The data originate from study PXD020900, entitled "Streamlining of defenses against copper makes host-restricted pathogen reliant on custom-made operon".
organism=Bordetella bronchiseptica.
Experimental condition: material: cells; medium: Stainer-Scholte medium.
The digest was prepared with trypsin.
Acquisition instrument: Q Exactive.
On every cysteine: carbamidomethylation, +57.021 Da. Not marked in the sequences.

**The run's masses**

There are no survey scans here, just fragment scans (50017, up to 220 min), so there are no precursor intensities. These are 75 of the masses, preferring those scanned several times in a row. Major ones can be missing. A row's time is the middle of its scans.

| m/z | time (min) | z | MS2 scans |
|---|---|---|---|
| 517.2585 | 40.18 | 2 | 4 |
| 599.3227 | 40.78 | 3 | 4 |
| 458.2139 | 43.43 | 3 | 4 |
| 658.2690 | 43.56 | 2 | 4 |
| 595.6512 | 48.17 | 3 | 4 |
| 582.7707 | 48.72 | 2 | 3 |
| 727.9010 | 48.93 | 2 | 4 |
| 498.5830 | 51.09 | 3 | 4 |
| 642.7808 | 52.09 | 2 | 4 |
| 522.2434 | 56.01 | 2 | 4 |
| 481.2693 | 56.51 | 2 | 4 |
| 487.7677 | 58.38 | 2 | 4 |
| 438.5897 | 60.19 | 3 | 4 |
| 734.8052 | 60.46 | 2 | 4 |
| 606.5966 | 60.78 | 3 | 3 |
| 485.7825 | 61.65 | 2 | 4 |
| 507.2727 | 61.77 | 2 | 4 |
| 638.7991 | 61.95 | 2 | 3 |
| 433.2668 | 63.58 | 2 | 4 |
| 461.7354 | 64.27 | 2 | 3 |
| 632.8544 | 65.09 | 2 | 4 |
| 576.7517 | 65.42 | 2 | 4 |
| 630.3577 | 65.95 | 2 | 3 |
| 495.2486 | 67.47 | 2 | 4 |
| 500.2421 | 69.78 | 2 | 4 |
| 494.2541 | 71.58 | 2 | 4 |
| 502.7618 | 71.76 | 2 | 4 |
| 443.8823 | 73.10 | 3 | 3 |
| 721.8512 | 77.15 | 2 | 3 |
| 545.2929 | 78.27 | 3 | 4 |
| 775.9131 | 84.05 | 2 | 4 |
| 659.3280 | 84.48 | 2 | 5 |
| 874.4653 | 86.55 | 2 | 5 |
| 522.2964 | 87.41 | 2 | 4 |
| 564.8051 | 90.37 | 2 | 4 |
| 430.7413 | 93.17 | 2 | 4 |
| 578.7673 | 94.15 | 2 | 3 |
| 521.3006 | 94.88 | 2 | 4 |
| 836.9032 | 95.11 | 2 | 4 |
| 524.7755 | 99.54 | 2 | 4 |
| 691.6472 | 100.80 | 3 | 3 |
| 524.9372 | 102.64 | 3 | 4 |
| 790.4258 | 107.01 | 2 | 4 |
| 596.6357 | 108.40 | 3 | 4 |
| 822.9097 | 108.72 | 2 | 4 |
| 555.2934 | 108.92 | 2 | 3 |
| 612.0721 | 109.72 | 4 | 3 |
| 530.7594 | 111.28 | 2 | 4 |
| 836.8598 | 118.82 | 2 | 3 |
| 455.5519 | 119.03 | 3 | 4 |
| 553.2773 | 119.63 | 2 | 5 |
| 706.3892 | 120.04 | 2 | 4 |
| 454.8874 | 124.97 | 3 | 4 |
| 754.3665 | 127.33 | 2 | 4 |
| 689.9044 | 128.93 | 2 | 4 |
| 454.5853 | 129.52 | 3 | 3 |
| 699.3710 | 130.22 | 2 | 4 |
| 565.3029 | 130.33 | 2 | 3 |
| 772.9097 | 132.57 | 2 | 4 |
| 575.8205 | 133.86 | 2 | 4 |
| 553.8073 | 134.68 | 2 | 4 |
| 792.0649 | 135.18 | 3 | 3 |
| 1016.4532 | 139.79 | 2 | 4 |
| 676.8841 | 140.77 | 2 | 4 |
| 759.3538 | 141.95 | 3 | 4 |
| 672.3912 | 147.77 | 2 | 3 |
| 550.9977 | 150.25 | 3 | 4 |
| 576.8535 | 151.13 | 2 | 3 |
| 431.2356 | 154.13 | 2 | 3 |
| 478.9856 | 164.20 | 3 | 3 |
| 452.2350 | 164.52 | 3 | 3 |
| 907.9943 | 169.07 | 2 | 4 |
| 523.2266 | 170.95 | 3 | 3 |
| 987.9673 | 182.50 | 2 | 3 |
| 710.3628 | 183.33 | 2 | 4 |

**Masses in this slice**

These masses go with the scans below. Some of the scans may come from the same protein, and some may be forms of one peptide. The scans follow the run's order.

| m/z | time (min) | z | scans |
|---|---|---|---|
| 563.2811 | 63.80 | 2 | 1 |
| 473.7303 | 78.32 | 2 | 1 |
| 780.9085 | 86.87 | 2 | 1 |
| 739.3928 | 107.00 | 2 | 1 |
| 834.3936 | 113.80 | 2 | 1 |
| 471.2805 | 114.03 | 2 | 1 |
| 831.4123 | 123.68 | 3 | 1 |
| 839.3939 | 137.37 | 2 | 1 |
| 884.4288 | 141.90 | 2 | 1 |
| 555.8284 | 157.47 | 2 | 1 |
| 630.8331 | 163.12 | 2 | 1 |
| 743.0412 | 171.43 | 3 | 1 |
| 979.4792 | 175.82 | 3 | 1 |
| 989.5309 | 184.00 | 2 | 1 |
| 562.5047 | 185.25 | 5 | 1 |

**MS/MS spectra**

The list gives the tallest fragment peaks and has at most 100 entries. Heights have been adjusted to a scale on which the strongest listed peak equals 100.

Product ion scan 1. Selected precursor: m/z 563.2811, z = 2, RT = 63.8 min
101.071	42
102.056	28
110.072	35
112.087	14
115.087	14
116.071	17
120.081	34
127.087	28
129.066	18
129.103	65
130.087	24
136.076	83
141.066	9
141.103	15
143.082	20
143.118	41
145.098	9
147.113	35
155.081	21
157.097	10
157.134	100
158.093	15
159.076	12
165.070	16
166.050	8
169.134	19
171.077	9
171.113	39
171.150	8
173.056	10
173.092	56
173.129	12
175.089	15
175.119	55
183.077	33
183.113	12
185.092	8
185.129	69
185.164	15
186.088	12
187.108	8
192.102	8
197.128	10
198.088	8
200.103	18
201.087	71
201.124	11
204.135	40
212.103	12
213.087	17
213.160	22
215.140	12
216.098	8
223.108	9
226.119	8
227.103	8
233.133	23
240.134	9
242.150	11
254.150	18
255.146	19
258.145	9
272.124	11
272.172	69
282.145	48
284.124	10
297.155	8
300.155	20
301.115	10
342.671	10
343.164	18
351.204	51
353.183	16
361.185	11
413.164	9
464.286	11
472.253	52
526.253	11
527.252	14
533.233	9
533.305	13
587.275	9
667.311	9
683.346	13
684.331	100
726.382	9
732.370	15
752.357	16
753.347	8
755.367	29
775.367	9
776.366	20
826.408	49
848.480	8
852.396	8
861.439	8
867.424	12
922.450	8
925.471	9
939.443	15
ID: EAVAAPDAEPR - 99%
Interpreted peaks: 684.33 = y6, 201.09 = b2, 272.17 = y2, 173.09 = a2, 175.12 = y1, 472.25 = y4, 826.41 = y8, 282.15 = b3-H2O, 183.08 = b2-H2O, 755.37 = y7, 102.06 = a1, 300.16 = b3, 255.15 = y2-NH3, 353.18 = b4-H2O, 158.09 = y1-NH3, 112.09 = Imm-R-NH3, 242.15 = int. AVA, 342.67 = y6²⁺, 284.12 = int. APD, 413.16 = int. PDAE, 925.47 = y9, 587.28 = y5, 240.13 = int. AAP, 667.31 = y6-NH3

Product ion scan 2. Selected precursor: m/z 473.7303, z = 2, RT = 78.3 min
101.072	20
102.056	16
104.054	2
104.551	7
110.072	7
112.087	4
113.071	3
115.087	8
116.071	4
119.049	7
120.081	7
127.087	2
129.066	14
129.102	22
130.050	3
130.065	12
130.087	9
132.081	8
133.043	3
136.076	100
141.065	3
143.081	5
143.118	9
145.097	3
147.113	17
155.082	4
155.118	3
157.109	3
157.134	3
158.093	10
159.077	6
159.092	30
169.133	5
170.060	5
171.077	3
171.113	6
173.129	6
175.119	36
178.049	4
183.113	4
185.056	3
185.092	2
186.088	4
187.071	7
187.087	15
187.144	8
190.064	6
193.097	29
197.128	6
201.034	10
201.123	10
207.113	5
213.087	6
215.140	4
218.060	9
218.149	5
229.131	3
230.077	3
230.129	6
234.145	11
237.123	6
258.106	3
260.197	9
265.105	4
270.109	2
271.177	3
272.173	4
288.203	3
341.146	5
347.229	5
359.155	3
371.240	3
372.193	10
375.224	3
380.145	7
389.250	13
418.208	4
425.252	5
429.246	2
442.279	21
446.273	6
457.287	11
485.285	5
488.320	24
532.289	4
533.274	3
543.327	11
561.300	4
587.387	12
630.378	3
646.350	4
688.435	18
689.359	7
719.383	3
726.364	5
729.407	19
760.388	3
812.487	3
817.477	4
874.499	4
ID: GCWTPVAR - 70%
Interpreted peaks: 175.12 = y1, 159.09 = Imm-W, 442.28 = y4, 729.41 = y6, 543.33 = y5, 158.09 = y1-NH3, 218.06 = b2, 190.06 = a2, 425.25 = y4-NH3, 112.09 = Imm-R-NH3, 229.13 = y2-NH3, 157.11 = y1-H2O, 133.04 = Imm-C(cam)

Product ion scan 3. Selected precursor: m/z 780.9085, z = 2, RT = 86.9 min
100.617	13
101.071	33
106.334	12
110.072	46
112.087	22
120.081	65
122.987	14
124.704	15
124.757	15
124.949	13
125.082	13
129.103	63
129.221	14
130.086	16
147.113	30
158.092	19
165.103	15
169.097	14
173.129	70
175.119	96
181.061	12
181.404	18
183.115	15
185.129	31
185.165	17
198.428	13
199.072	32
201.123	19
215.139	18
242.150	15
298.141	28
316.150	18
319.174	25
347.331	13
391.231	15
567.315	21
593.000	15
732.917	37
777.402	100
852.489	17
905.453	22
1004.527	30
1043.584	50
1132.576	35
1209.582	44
ID: ESVLQVQPAHAPER - 90%
Interpreted peaks: 777.40 = y7, 175.12 = y1, 110.07 = Imm-H, 1132.58 = y10, 101.07 = Imm-Q, 199.07 = b2-H2O, 1004.53 = y9, 298.14 = b3-H2O, 112.09 = Imm-R-NH3, 905.45 = y8, 158.09 = y1-NH3, 316.15 = b3

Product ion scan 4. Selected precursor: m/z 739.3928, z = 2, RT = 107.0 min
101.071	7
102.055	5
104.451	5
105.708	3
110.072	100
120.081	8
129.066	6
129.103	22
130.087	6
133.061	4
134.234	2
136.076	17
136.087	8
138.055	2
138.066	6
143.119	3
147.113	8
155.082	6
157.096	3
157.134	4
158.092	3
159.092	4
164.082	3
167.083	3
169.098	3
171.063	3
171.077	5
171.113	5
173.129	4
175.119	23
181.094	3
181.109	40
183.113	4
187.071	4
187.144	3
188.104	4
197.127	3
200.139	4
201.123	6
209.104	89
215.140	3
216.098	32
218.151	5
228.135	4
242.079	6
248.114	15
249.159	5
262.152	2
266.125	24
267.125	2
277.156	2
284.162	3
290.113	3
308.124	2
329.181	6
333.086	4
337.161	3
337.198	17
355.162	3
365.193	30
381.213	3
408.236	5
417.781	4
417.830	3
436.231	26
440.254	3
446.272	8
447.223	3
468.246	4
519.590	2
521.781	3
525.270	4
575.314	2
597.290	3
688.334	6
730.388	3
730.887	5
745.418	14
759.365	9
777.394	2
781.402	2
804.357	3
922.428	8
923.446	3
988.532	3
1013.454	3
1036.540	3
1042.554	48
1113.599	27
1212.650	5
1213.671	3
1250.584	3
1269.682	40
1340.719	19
ID: HAGVAPAEGIEALSR - 99%
Interpreted peaks: 110.07 = Imm-H, 209.10 = b2, 1042.55 = y10, 181.11 = a2, 1269.68 = y13, 365.19 = b4, 1113.60 = y11, 436.23 = b5, 266.13 = b3, 175.12 = y1, 129.10 = int. GV-CO, 1340.72 = y14, 337.20 = a4, 248.11 = b3-H2O, 745.42 = y7, 446.27 = y4, 101.07 = int. AG-CO, 201.12 = int. LS, 129.07 = int. AG, 408.24 = a5, 171.11 = int. VA, 102.06 = Imm-E, 1212.65 = y12, 730.89 = p-H2O²⁺ isotope, 468.25 = int. PAEGI, 228.14 = int. AGV, 173.13 = int. LS-CO, 187.07 = int. EG, 183.11 = int. LS-H2O, 158.09 = y1-NH3, 521.78 = y10²⁺, 355.16 = int. PAEG, 169.10 = int. AP, 730.39 = p-H2O²⁺, 143.12 = int. VA-CO, 597.29 = int. PAEGIE, 157.10 = int. GV, 262.15 = y2, 575.31 = y5

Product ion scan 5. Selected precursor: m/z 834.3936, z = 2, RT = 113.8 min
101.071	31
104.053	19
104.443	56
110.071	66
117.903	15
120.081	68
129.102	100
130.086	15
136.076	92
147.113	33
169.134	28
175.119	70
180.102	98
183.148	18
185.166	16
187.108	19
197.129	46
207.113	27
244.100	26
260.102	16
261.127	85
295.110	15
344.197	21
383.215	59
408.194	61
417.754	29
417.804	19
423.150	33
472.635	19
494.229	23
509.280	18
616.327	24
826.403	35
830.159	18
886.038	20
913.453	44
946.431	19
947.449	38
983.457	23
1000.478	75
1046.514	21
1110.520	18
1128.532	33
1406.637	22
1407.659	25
ID: no confident match
Several fragments fit a peptide of similar m/z: LM(ox)FMQSSGGLTDAHR/2 at m/z 833.89, with 175.12 = y1, 261.13 = b2, 383.22 = y3, 408.19 = b3, 913.45 = y9, 1000.48 = y10, 1128.53 = y11

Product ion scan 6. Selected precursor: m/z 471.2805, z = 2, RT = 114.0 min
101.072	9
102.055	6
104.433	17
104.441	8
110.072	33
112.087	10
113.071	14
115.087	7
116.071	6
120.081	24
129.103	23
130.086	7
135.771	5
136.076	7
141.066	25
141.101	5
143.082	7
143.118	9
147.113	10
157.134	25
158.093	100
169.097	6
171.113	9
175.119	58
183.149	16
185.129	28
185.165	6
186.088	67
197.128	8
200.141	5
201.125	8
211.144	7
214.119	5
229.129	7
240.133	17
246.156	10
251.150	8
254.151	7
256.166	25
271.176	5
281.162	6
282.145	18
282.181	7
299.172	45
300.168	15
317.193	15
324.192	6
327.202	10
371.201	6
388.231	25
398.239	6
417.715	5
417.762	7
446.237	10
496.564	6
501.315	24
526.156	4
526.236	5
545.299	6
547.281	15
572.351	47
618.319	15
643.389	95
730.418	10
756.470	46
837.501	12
ID: NALAALAAAR - 99%
Interpreted peaks: 158.09 = a2, 643.39 = y7, 186.09 = b2, 175.12 = y1, 572.35 = y6, 756.47 = y8, 299.17 = b3, 185.13 = int. AL, 157.13 = int. AL-CO, 388.23 = y4, 256.17 = int. ALA, 501.32 = y5, 282.15 = b3-NH3, 317.19 = y3, 300.17 = y3-NH3, 246.16 = y2, 327.20 = int. ALAA, 112.09 = Imm-R-NH3, 115.09 = int. AA-CO, 143.08 = int. AA, 229.13 = y2-NH3, 281.16 = b3-H2O, 371.20 = y4-NH3, 214.12 = int. AAA, 271.18 = a3

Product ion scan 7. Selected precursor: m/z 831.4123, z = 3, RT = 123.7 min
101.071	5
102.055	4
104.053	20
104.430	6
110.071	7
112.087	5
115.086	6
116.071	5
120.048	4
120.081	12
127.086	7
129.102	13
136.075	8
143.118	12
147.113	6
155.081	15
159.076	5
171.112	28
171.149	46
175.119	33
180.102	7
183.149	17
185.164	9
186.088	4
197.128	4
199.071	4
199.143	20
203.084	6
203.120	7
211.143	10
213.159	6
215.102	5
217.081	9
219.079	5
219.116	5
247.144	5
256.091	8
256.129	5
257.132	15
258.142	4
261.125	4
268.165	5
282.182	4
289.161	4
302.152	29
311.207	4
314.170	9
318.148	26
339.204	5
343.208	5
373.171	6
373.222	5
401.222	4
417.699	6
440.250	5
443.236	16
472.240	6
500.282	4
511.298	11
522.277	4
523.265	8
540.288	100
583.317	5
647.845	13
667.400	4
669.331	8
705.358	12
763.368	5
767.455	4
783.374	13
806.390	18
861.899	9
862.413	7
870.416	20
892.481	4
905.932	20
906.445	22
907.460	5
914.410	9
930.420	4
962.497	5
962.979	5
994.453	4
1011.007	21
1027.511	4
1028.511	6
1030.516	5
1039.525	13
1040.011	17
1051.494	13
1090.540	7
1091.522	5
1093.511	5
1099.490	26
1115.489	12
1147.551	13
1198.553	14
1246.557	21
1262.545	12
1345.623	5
ID: VVDTGPLAQSDDENAAIERPAPAR - 90%
Interpreted peaks: 171.15 = a2, 175.12 = y1, 1011.01 = y19²⁺, 870.42 = y16²⁺, 199.14 = b2, 905.93 = y17²⁺, 806.39 = y15²⁺, 1040.01 = b20²⁺, 1198.55 = b12, 647.85 = y12²⁺, 1039.53 = y20²⁺, 1147.55 = y22²⁺, 705.36 = y13²⁺, 511.30 = y5, 861.90 = y16-NH3²⁺, 314.17 = b3, 472.24 = b5, 373.17 = int. VDTG, 583.32 = y11²⁺, 112.09 = Imm-R-NH3, 1030.52 = y20-H2O²⁺, 339.20 = int. GPLA, 343.21 = y3, 101.07 = Imm-Q, 268.17 = int. GPL, 256.13 = int. TGP, 102.06 = Imm-E, 282.18 = int. PLA, 667.40 = y6
Likely also present: VAM(ox)VFGQMNEPPGNR/2 at m/z 831.89, with 171.11 = b2, 289.16 = y2, 318.15 = b3, 443.24 = y4, 540.29 = y5, 669.33 = y6, 783.37 = y7, 914.41 = y8, 1099.49 = y10, 1246.56 = y11, 1345.62 = y12

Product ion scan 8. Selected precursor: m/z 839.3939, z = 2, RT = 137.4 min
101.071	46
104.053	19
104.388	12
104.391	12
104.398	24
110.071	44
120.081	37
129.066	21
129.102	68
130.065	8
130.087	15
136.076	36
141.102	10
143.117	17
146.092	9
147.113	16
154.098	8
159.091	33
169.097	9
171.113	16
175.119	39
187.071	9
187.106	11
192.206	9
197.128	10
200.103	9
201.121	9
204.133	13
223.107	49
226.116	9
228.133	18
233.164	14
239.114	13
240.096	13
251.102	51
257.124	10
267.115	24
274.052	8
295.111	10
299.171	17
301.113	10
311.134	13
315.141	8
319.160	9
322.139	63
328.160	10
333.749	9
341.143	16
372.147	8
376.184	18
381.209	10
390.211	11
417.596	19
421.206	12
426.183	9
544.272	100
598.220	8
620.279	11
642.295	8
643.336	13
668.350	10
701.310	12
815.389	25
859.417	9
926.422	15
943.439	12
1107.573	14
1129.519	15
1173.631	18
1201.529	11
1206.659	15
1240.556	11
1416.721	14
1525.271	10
ID: SYAVQWQGDVPAGDGK - 99%
Interpreted peaks: 544.27 = y6, 129.10 = y1-H2O, 322.14 = b3, 251.10 = b2, 223.11 = a2, 101.07 = Imm-Q, 136.08 = Imm-Y, 159.09 = Imm-W, 815.39 = y9, 376.18 = y4, 299.17 = int. AVQ, 147.11 = y1, 341.14 = int. PAGD, 130.09 = y1-NH3, 926.42 = y10-NH3, 1129.52 = y11, 204.13 = y2, 643.34 = y7, 943.44 = y10, 421.21 = b4, 187.11 = y2-NH3, 1240.56 = y12-NH3, 301.11 = int. QGD, 319.16 = y3, 226.12 = int. PAG

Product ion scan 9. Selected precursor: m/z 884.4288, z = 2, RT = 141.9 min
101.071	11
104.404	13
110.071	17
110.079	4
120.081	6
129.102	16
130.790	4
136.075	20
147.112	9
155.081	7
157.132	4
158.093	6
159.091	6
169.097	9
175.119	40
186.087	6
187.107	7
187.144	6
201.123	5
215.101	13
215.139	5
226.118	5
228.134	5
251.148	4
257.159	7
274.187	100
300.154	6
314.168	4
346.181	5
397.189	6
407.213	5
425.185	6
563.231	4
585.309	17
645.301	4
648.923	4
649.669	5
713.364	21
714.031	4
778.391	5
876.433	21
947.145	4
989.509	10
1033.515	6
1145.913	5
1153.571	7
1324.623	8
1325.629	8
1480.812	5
ID: VDVQGDYLYGAPAAGNR via the M+2 peak - 95%
Interpreted peaks: 175.12 = y1, 876.43 = y9, 713.36 = y8, 136.08 = Imm-Y, 585.31 = y6, 215.10 = b2, 101.07 = Imm-Q, 989.51 = y10, 1325.63 = y13 isotope, 1324.62 = y13, 187.11 = a2, 158.09 = y1-NH3, 346.18 = y3, 226.12 = int. GAP, 314.17 = b3

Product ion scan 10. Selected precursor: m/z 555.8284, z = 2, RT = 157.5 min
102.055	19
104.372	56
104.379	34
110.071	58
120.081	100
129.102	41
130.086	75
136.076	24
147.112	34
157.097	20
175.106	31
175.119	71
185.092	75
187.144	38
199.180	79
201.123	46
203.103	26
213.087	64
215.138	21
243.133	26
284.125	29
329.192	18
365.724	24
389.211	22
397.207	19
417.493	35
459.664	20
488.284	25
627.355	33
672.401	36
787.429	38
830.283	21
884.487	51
ID: LIPDALVVDR - 99%
Interpreted peaks: 199.18 = a2, 175.12 = y1, 884.49 = y8, 787.43 = y7, 672.40 = y6, 284.13 = int. PDA, 488.28 = y4, 389.21 = y3, 397.21 = int. IPDA

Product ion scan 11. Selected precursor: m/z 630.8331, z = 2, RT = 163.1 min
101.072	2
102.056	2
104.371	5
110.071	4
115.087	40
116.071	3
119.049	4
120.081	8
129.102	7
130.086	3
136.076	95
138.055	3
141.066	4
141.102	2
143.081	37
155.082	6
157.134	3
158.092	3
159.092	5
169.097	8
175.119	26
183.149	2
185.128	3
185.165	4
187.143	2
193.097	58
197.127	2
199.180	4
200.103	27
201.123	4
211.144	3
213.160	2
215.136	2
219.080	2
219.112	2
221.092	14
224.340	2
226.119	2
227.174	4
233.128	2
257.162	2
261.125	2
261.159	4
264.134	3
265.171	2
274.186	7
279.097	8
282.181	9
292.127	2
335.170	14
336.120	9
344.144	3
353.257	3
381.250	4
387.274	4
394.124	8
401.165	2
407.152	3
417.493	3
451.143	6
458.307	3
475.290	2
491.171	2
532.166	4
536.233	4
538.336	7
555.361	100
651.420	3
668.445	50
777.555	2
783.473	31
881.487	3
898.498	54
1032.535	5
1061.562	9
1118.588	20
ID: AAGYDDLPALVR - 99%
Interpreted peaks: 555.36 = y5, 136.08 = Imm-Y, 193.10 = int. GY-CO, 898.50 = y8, 668.45 = y6, 115.09 = a2, 143.08 = b2, 783.47 = y7, 200.10 = b3, 175.12 = y1, 1118.59 = y10, 221.09 = int. GY, 336.12 = int. GYD, 1061.56 = y9, 282.18 = int. LPA, 169.10 = int. PA, 279.10 = int. YD, 394.12 = int. YDD, 274.19 = y2, 538.34 = y5-NH3, 451.14 = int. GYDD, 381.25 = int. PALV, 185.17 = int. LV-CO, 387.27 = y3, 185.13 = int. AL, 158.09 = y1-NH3, 344.14 = int. DDL, 157.13 = int. AL-CO, 458.31 = y4, 651.42 = y6-NH3, 211.14 = int. LP, 213.16 = int. LV, 257.16 = y2-NH3, 183.15 = int. LP-CO, 292.13 = int. AGY, 141.10 = int. PA-CO

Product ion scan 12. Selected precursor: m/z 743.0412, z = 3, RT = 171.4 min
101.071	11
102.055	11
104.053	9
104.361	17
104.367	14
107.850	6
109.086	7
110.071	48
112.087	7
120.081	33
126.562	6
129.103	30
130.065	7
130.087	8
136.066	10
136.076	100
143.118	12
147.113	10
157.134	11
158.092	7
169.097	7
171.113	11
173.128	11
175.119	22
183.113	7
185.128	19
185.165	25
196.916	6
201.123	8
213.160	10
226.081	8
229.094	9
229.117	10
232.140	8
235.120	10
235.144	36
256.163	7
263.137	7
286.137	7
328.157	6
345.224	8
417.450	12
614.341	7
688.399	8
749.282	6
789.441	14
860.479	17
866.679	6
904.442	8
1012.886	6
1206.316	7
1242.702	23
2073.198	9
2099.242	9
ID: VYDDFAHHPTAIATTIEGLR - 90%
Interpreted peaks: 136.08 = Imm-Y, 110.07 = Imm-H, 235.14 = a2, 120.08 = Imm-F, 1242.70 = y12, 175.12 = y1, 185.13 = int. AI, 860.48 = y8, 789.44 = y7, 143.12 = int. GL-CO, 157.13 = int. AI-CO, 171.11 = int. GL, 102.06 = Imm-E, 235.12 = int. HP, 345.22 = y3, 688.40 = y6, 263.14 = b2, 158.09 = y1-NH3, 256.16 = int. AIA, 112.09 = Imm-R-NH3

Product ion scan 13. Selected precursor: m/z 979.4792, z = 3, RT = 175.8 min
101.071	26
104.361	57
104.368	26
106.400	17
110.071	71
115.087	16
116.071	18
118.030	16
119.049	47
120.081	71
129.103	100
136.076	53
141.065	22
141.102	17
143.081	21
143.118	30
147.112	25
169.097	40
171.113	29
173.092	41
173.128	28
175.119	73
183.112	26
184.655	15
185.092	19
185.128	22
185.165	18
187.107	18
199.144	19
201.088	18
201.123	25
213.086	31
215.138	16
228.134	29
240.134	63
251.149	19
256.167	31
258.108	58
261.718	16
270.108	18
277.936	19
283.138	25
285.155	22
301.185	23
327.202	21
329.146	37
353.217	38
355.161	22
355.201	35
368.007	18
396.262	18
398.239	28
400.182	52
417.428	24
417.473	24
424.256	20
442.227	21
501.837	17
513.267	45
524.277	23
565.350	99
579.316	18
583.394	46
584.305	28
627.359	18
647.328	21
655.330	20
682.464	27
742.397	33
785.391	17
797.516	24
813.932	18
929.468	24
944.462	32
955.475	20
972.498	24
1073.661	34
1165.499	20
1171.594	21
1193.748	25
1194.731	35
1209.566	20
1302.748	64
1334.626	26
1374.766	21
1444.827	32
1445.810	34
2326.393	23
ID: unidentified
Several fragments fit a peptide of similar m/z: AADAALAAGTAGPLAGIPIAHK/2 at m/z 979.04, with 143.08 = b2, 147.11 = y1, 258.11 = b3, 329.15 = b4, 400.18 = b5, 513.27 = b6, 565.35 = y5, 584.31 = b7, 1302.75 = y14, 1444.83 = y16

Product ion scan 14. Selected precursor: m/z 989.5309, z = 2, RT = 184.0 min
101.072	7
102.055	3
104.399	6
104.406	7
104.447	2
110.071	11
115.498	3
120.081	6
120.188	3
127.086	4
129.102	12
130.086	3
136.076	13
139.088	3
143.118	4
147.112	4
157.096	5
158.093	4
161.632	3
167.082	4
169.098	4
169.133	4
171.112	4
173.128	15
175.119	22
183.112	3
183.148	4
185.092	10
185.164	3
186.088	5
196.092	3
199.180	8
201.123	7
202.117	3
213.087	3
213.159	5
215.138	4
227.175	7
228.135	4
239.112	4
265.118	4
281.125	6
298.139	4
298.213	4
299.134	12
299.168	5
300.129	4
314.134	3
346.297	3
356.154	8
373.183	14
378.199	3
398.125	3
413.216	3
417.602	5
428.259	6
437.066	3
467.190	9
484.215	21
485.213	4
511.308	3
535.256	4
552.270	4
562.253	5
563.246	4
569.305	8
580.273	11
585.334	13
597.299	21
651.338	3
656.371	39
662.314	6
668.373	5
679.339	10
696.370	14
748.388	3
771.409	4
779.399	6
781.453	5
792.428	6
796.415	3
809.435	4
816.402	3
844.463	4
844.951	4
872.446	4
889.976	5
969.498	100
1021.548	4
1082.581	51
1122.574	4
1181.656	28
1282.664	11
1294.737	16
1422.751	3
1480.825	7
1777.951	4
ID: TVPSNGQLVLPTDAPALER - 99%
Interpreted peaks: 969.50 = y9, 1082.58 = y10, 656.37 = y6, 1181.66 = y11, 175.12 = y1, 484.22 = int. PSNGQ, 597.30 = int. PSNGQL, 1294.74 = y12, 173.13 = a2, 585.33 = y5, 299.13 = int. PSN, 185.09 = int. PS, 356.15 = int. PSNG, 201.12 = b2, 101.07 = Imm-Q, 281.13 = int. PSN-H2O, 779.40 = b8-H2O, 157.10 = int. PS-CO, 186.09 = int. GQ, 213.16 = int. LV, 169.10 = int. AP, 300.13 = int. NGQ, 872.45 = y8, 1777.95 = y17, 158.09 = y1-NH3, 167.08 = int. PS-H2O, 183.11 = b2-H2O, 185.16 = int. LV-CO, 102.06 = Imm-E, 413.22 = int. NGQL, 314.13 = int. PTD

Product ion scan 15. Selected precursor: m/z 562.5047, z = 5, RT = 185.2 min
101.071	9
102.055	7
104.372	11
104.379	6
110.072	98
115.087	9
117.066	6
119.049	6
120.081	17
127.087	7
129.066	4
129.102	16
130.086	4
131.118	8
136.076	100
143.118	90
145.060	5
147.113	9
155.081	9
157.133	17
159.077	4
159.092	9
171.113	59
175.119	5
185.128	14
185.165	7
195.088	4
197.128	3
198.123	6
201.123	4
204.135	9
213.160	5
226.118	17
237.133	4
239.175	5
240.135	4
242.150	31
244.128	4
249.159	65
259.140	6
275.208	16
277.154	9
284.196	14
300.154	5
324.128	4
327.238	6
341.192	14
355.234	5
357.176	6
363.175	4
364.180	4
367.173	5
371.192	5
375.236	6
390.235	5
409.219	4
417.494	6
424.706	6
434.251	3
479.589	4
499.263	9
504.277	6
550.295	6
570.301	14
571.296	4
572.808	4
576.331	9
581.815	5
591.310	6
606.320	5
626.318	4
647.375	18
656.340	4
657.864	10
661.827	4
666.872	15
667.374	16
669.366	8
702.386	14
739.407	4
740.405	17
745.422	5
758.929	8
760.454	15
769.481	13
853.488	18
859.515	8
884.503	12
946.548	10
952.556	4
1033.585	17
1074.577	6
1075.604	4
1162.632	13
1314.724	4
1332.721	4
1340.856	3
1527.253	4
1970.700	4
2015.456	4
ID: YISGPQWLGEHILPGAHVLAVAGTHGK - 90%
Interpreted peaks: 136.08 = Imm-Y, 110.07 = Imm-H, 249.16 = a2, 242.15 = int. AVA, 853.49 = y9, 226.12 = int. PGA, 740.41 = y8, 129.10 = y1-H2O, 341.19 = y3, 570.30 = y6, 657.86 = y14²⁺, 499.26 = y5, 147.11 = y1, 159.09 = Imm-W, 204.14 = y2, 277.15 = b2, 101.07 = Imm-Q, 669.37 = y7, 102.06 = Imm-E, 259.14 = b2-H2O, 300.15 = int. LGE, 367.17 = int. AGTH, 363.18 = int. PGAH, 952.56 = y10, 324.13 = int. GEH, 1314.72 = y14, 130.09 = y1-NH3
Likely also present: AVLAGLESSVLASVDKK/3 at m/z 562.99, with 171.11 = b2, 275.21 = y2, 284.20 = b3, 355.23 = b4, 390.24 = y3, 576.33 = y5, 647.38 = y6, 760.45 = y7, 1033.59 = y10, 1162.63 = y11

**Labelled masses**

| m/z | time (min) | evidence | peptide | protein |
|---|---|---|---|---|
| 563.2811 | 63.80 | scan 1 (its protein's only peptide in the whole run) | EAVAAPDAEPR | LysR substrate-binding domain protein (A0ABR4R8M5) (rests on one peptide) |
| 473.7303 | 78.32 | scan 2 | GCWTPVAR (uncertain) | mpl, if the peptide is right |
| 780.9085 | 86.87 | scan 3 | ESVLQVQPAHAPER | Exported protein (A0A0H3LU92) |
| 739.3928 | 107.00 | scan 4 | HAGVAPAEGIEALSR | mpl |
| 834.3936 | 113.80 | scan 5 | unknown | - |
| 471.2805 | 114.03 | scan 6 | NALAALAAAR | mpl |
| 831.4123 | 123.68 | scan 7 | VVDTGPLAQSDDENAAIERPAPAR | Exported protein (A0A0H3LU92) |
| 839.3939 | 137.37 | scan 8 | SYAVQWQGDVPAGDGK | Exported protein (A0A0H3LU92) |
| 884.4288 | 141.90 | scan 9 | VDVQGDYLYGAPAAGNR via the M+2 peak | Exported protein (A0A0H3LU92) |
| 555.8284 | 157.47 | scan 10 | LIPDALVVDR | Exported protein (A0A0H3LU92) |
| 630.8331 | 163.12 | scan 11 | AAGYDDLPALVR | mpl |
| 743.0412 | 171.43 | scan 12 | VYDDFAHHPTAIATTIEGLR | mpl |
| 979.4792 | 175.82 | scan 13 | unknown | - |
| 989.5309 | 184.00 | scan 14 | TVPSNGQLVLPTDAPALER | mpl |
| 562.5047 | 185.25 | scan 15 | YISGPQWLGEHILPGAHVLAVAGTHGK | mpl |

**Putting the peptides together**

- Scans 3, 7, 8, 9 and 10: 5 peptides of Exported protein (BB2018, A0A0H3LU92). These scans cover residues 106-129, 163-178, 567-583, 1156-1169 and 1610-1619 of its 1726 residues.
- Scans 4, 6, 11, 12, 14 and 15: 6 peptides of UDP-N-acetylmuramate--L-alanyl-gamma-D-glutamyl-meso-2,6-diaminoheptandioate ligase (mpl, A0ABR4RHU3). These scans cover residues 88-114, 211-229, 283-307, 326-345 and 410-421 of its 456 residues. Scan 2 may belong here too.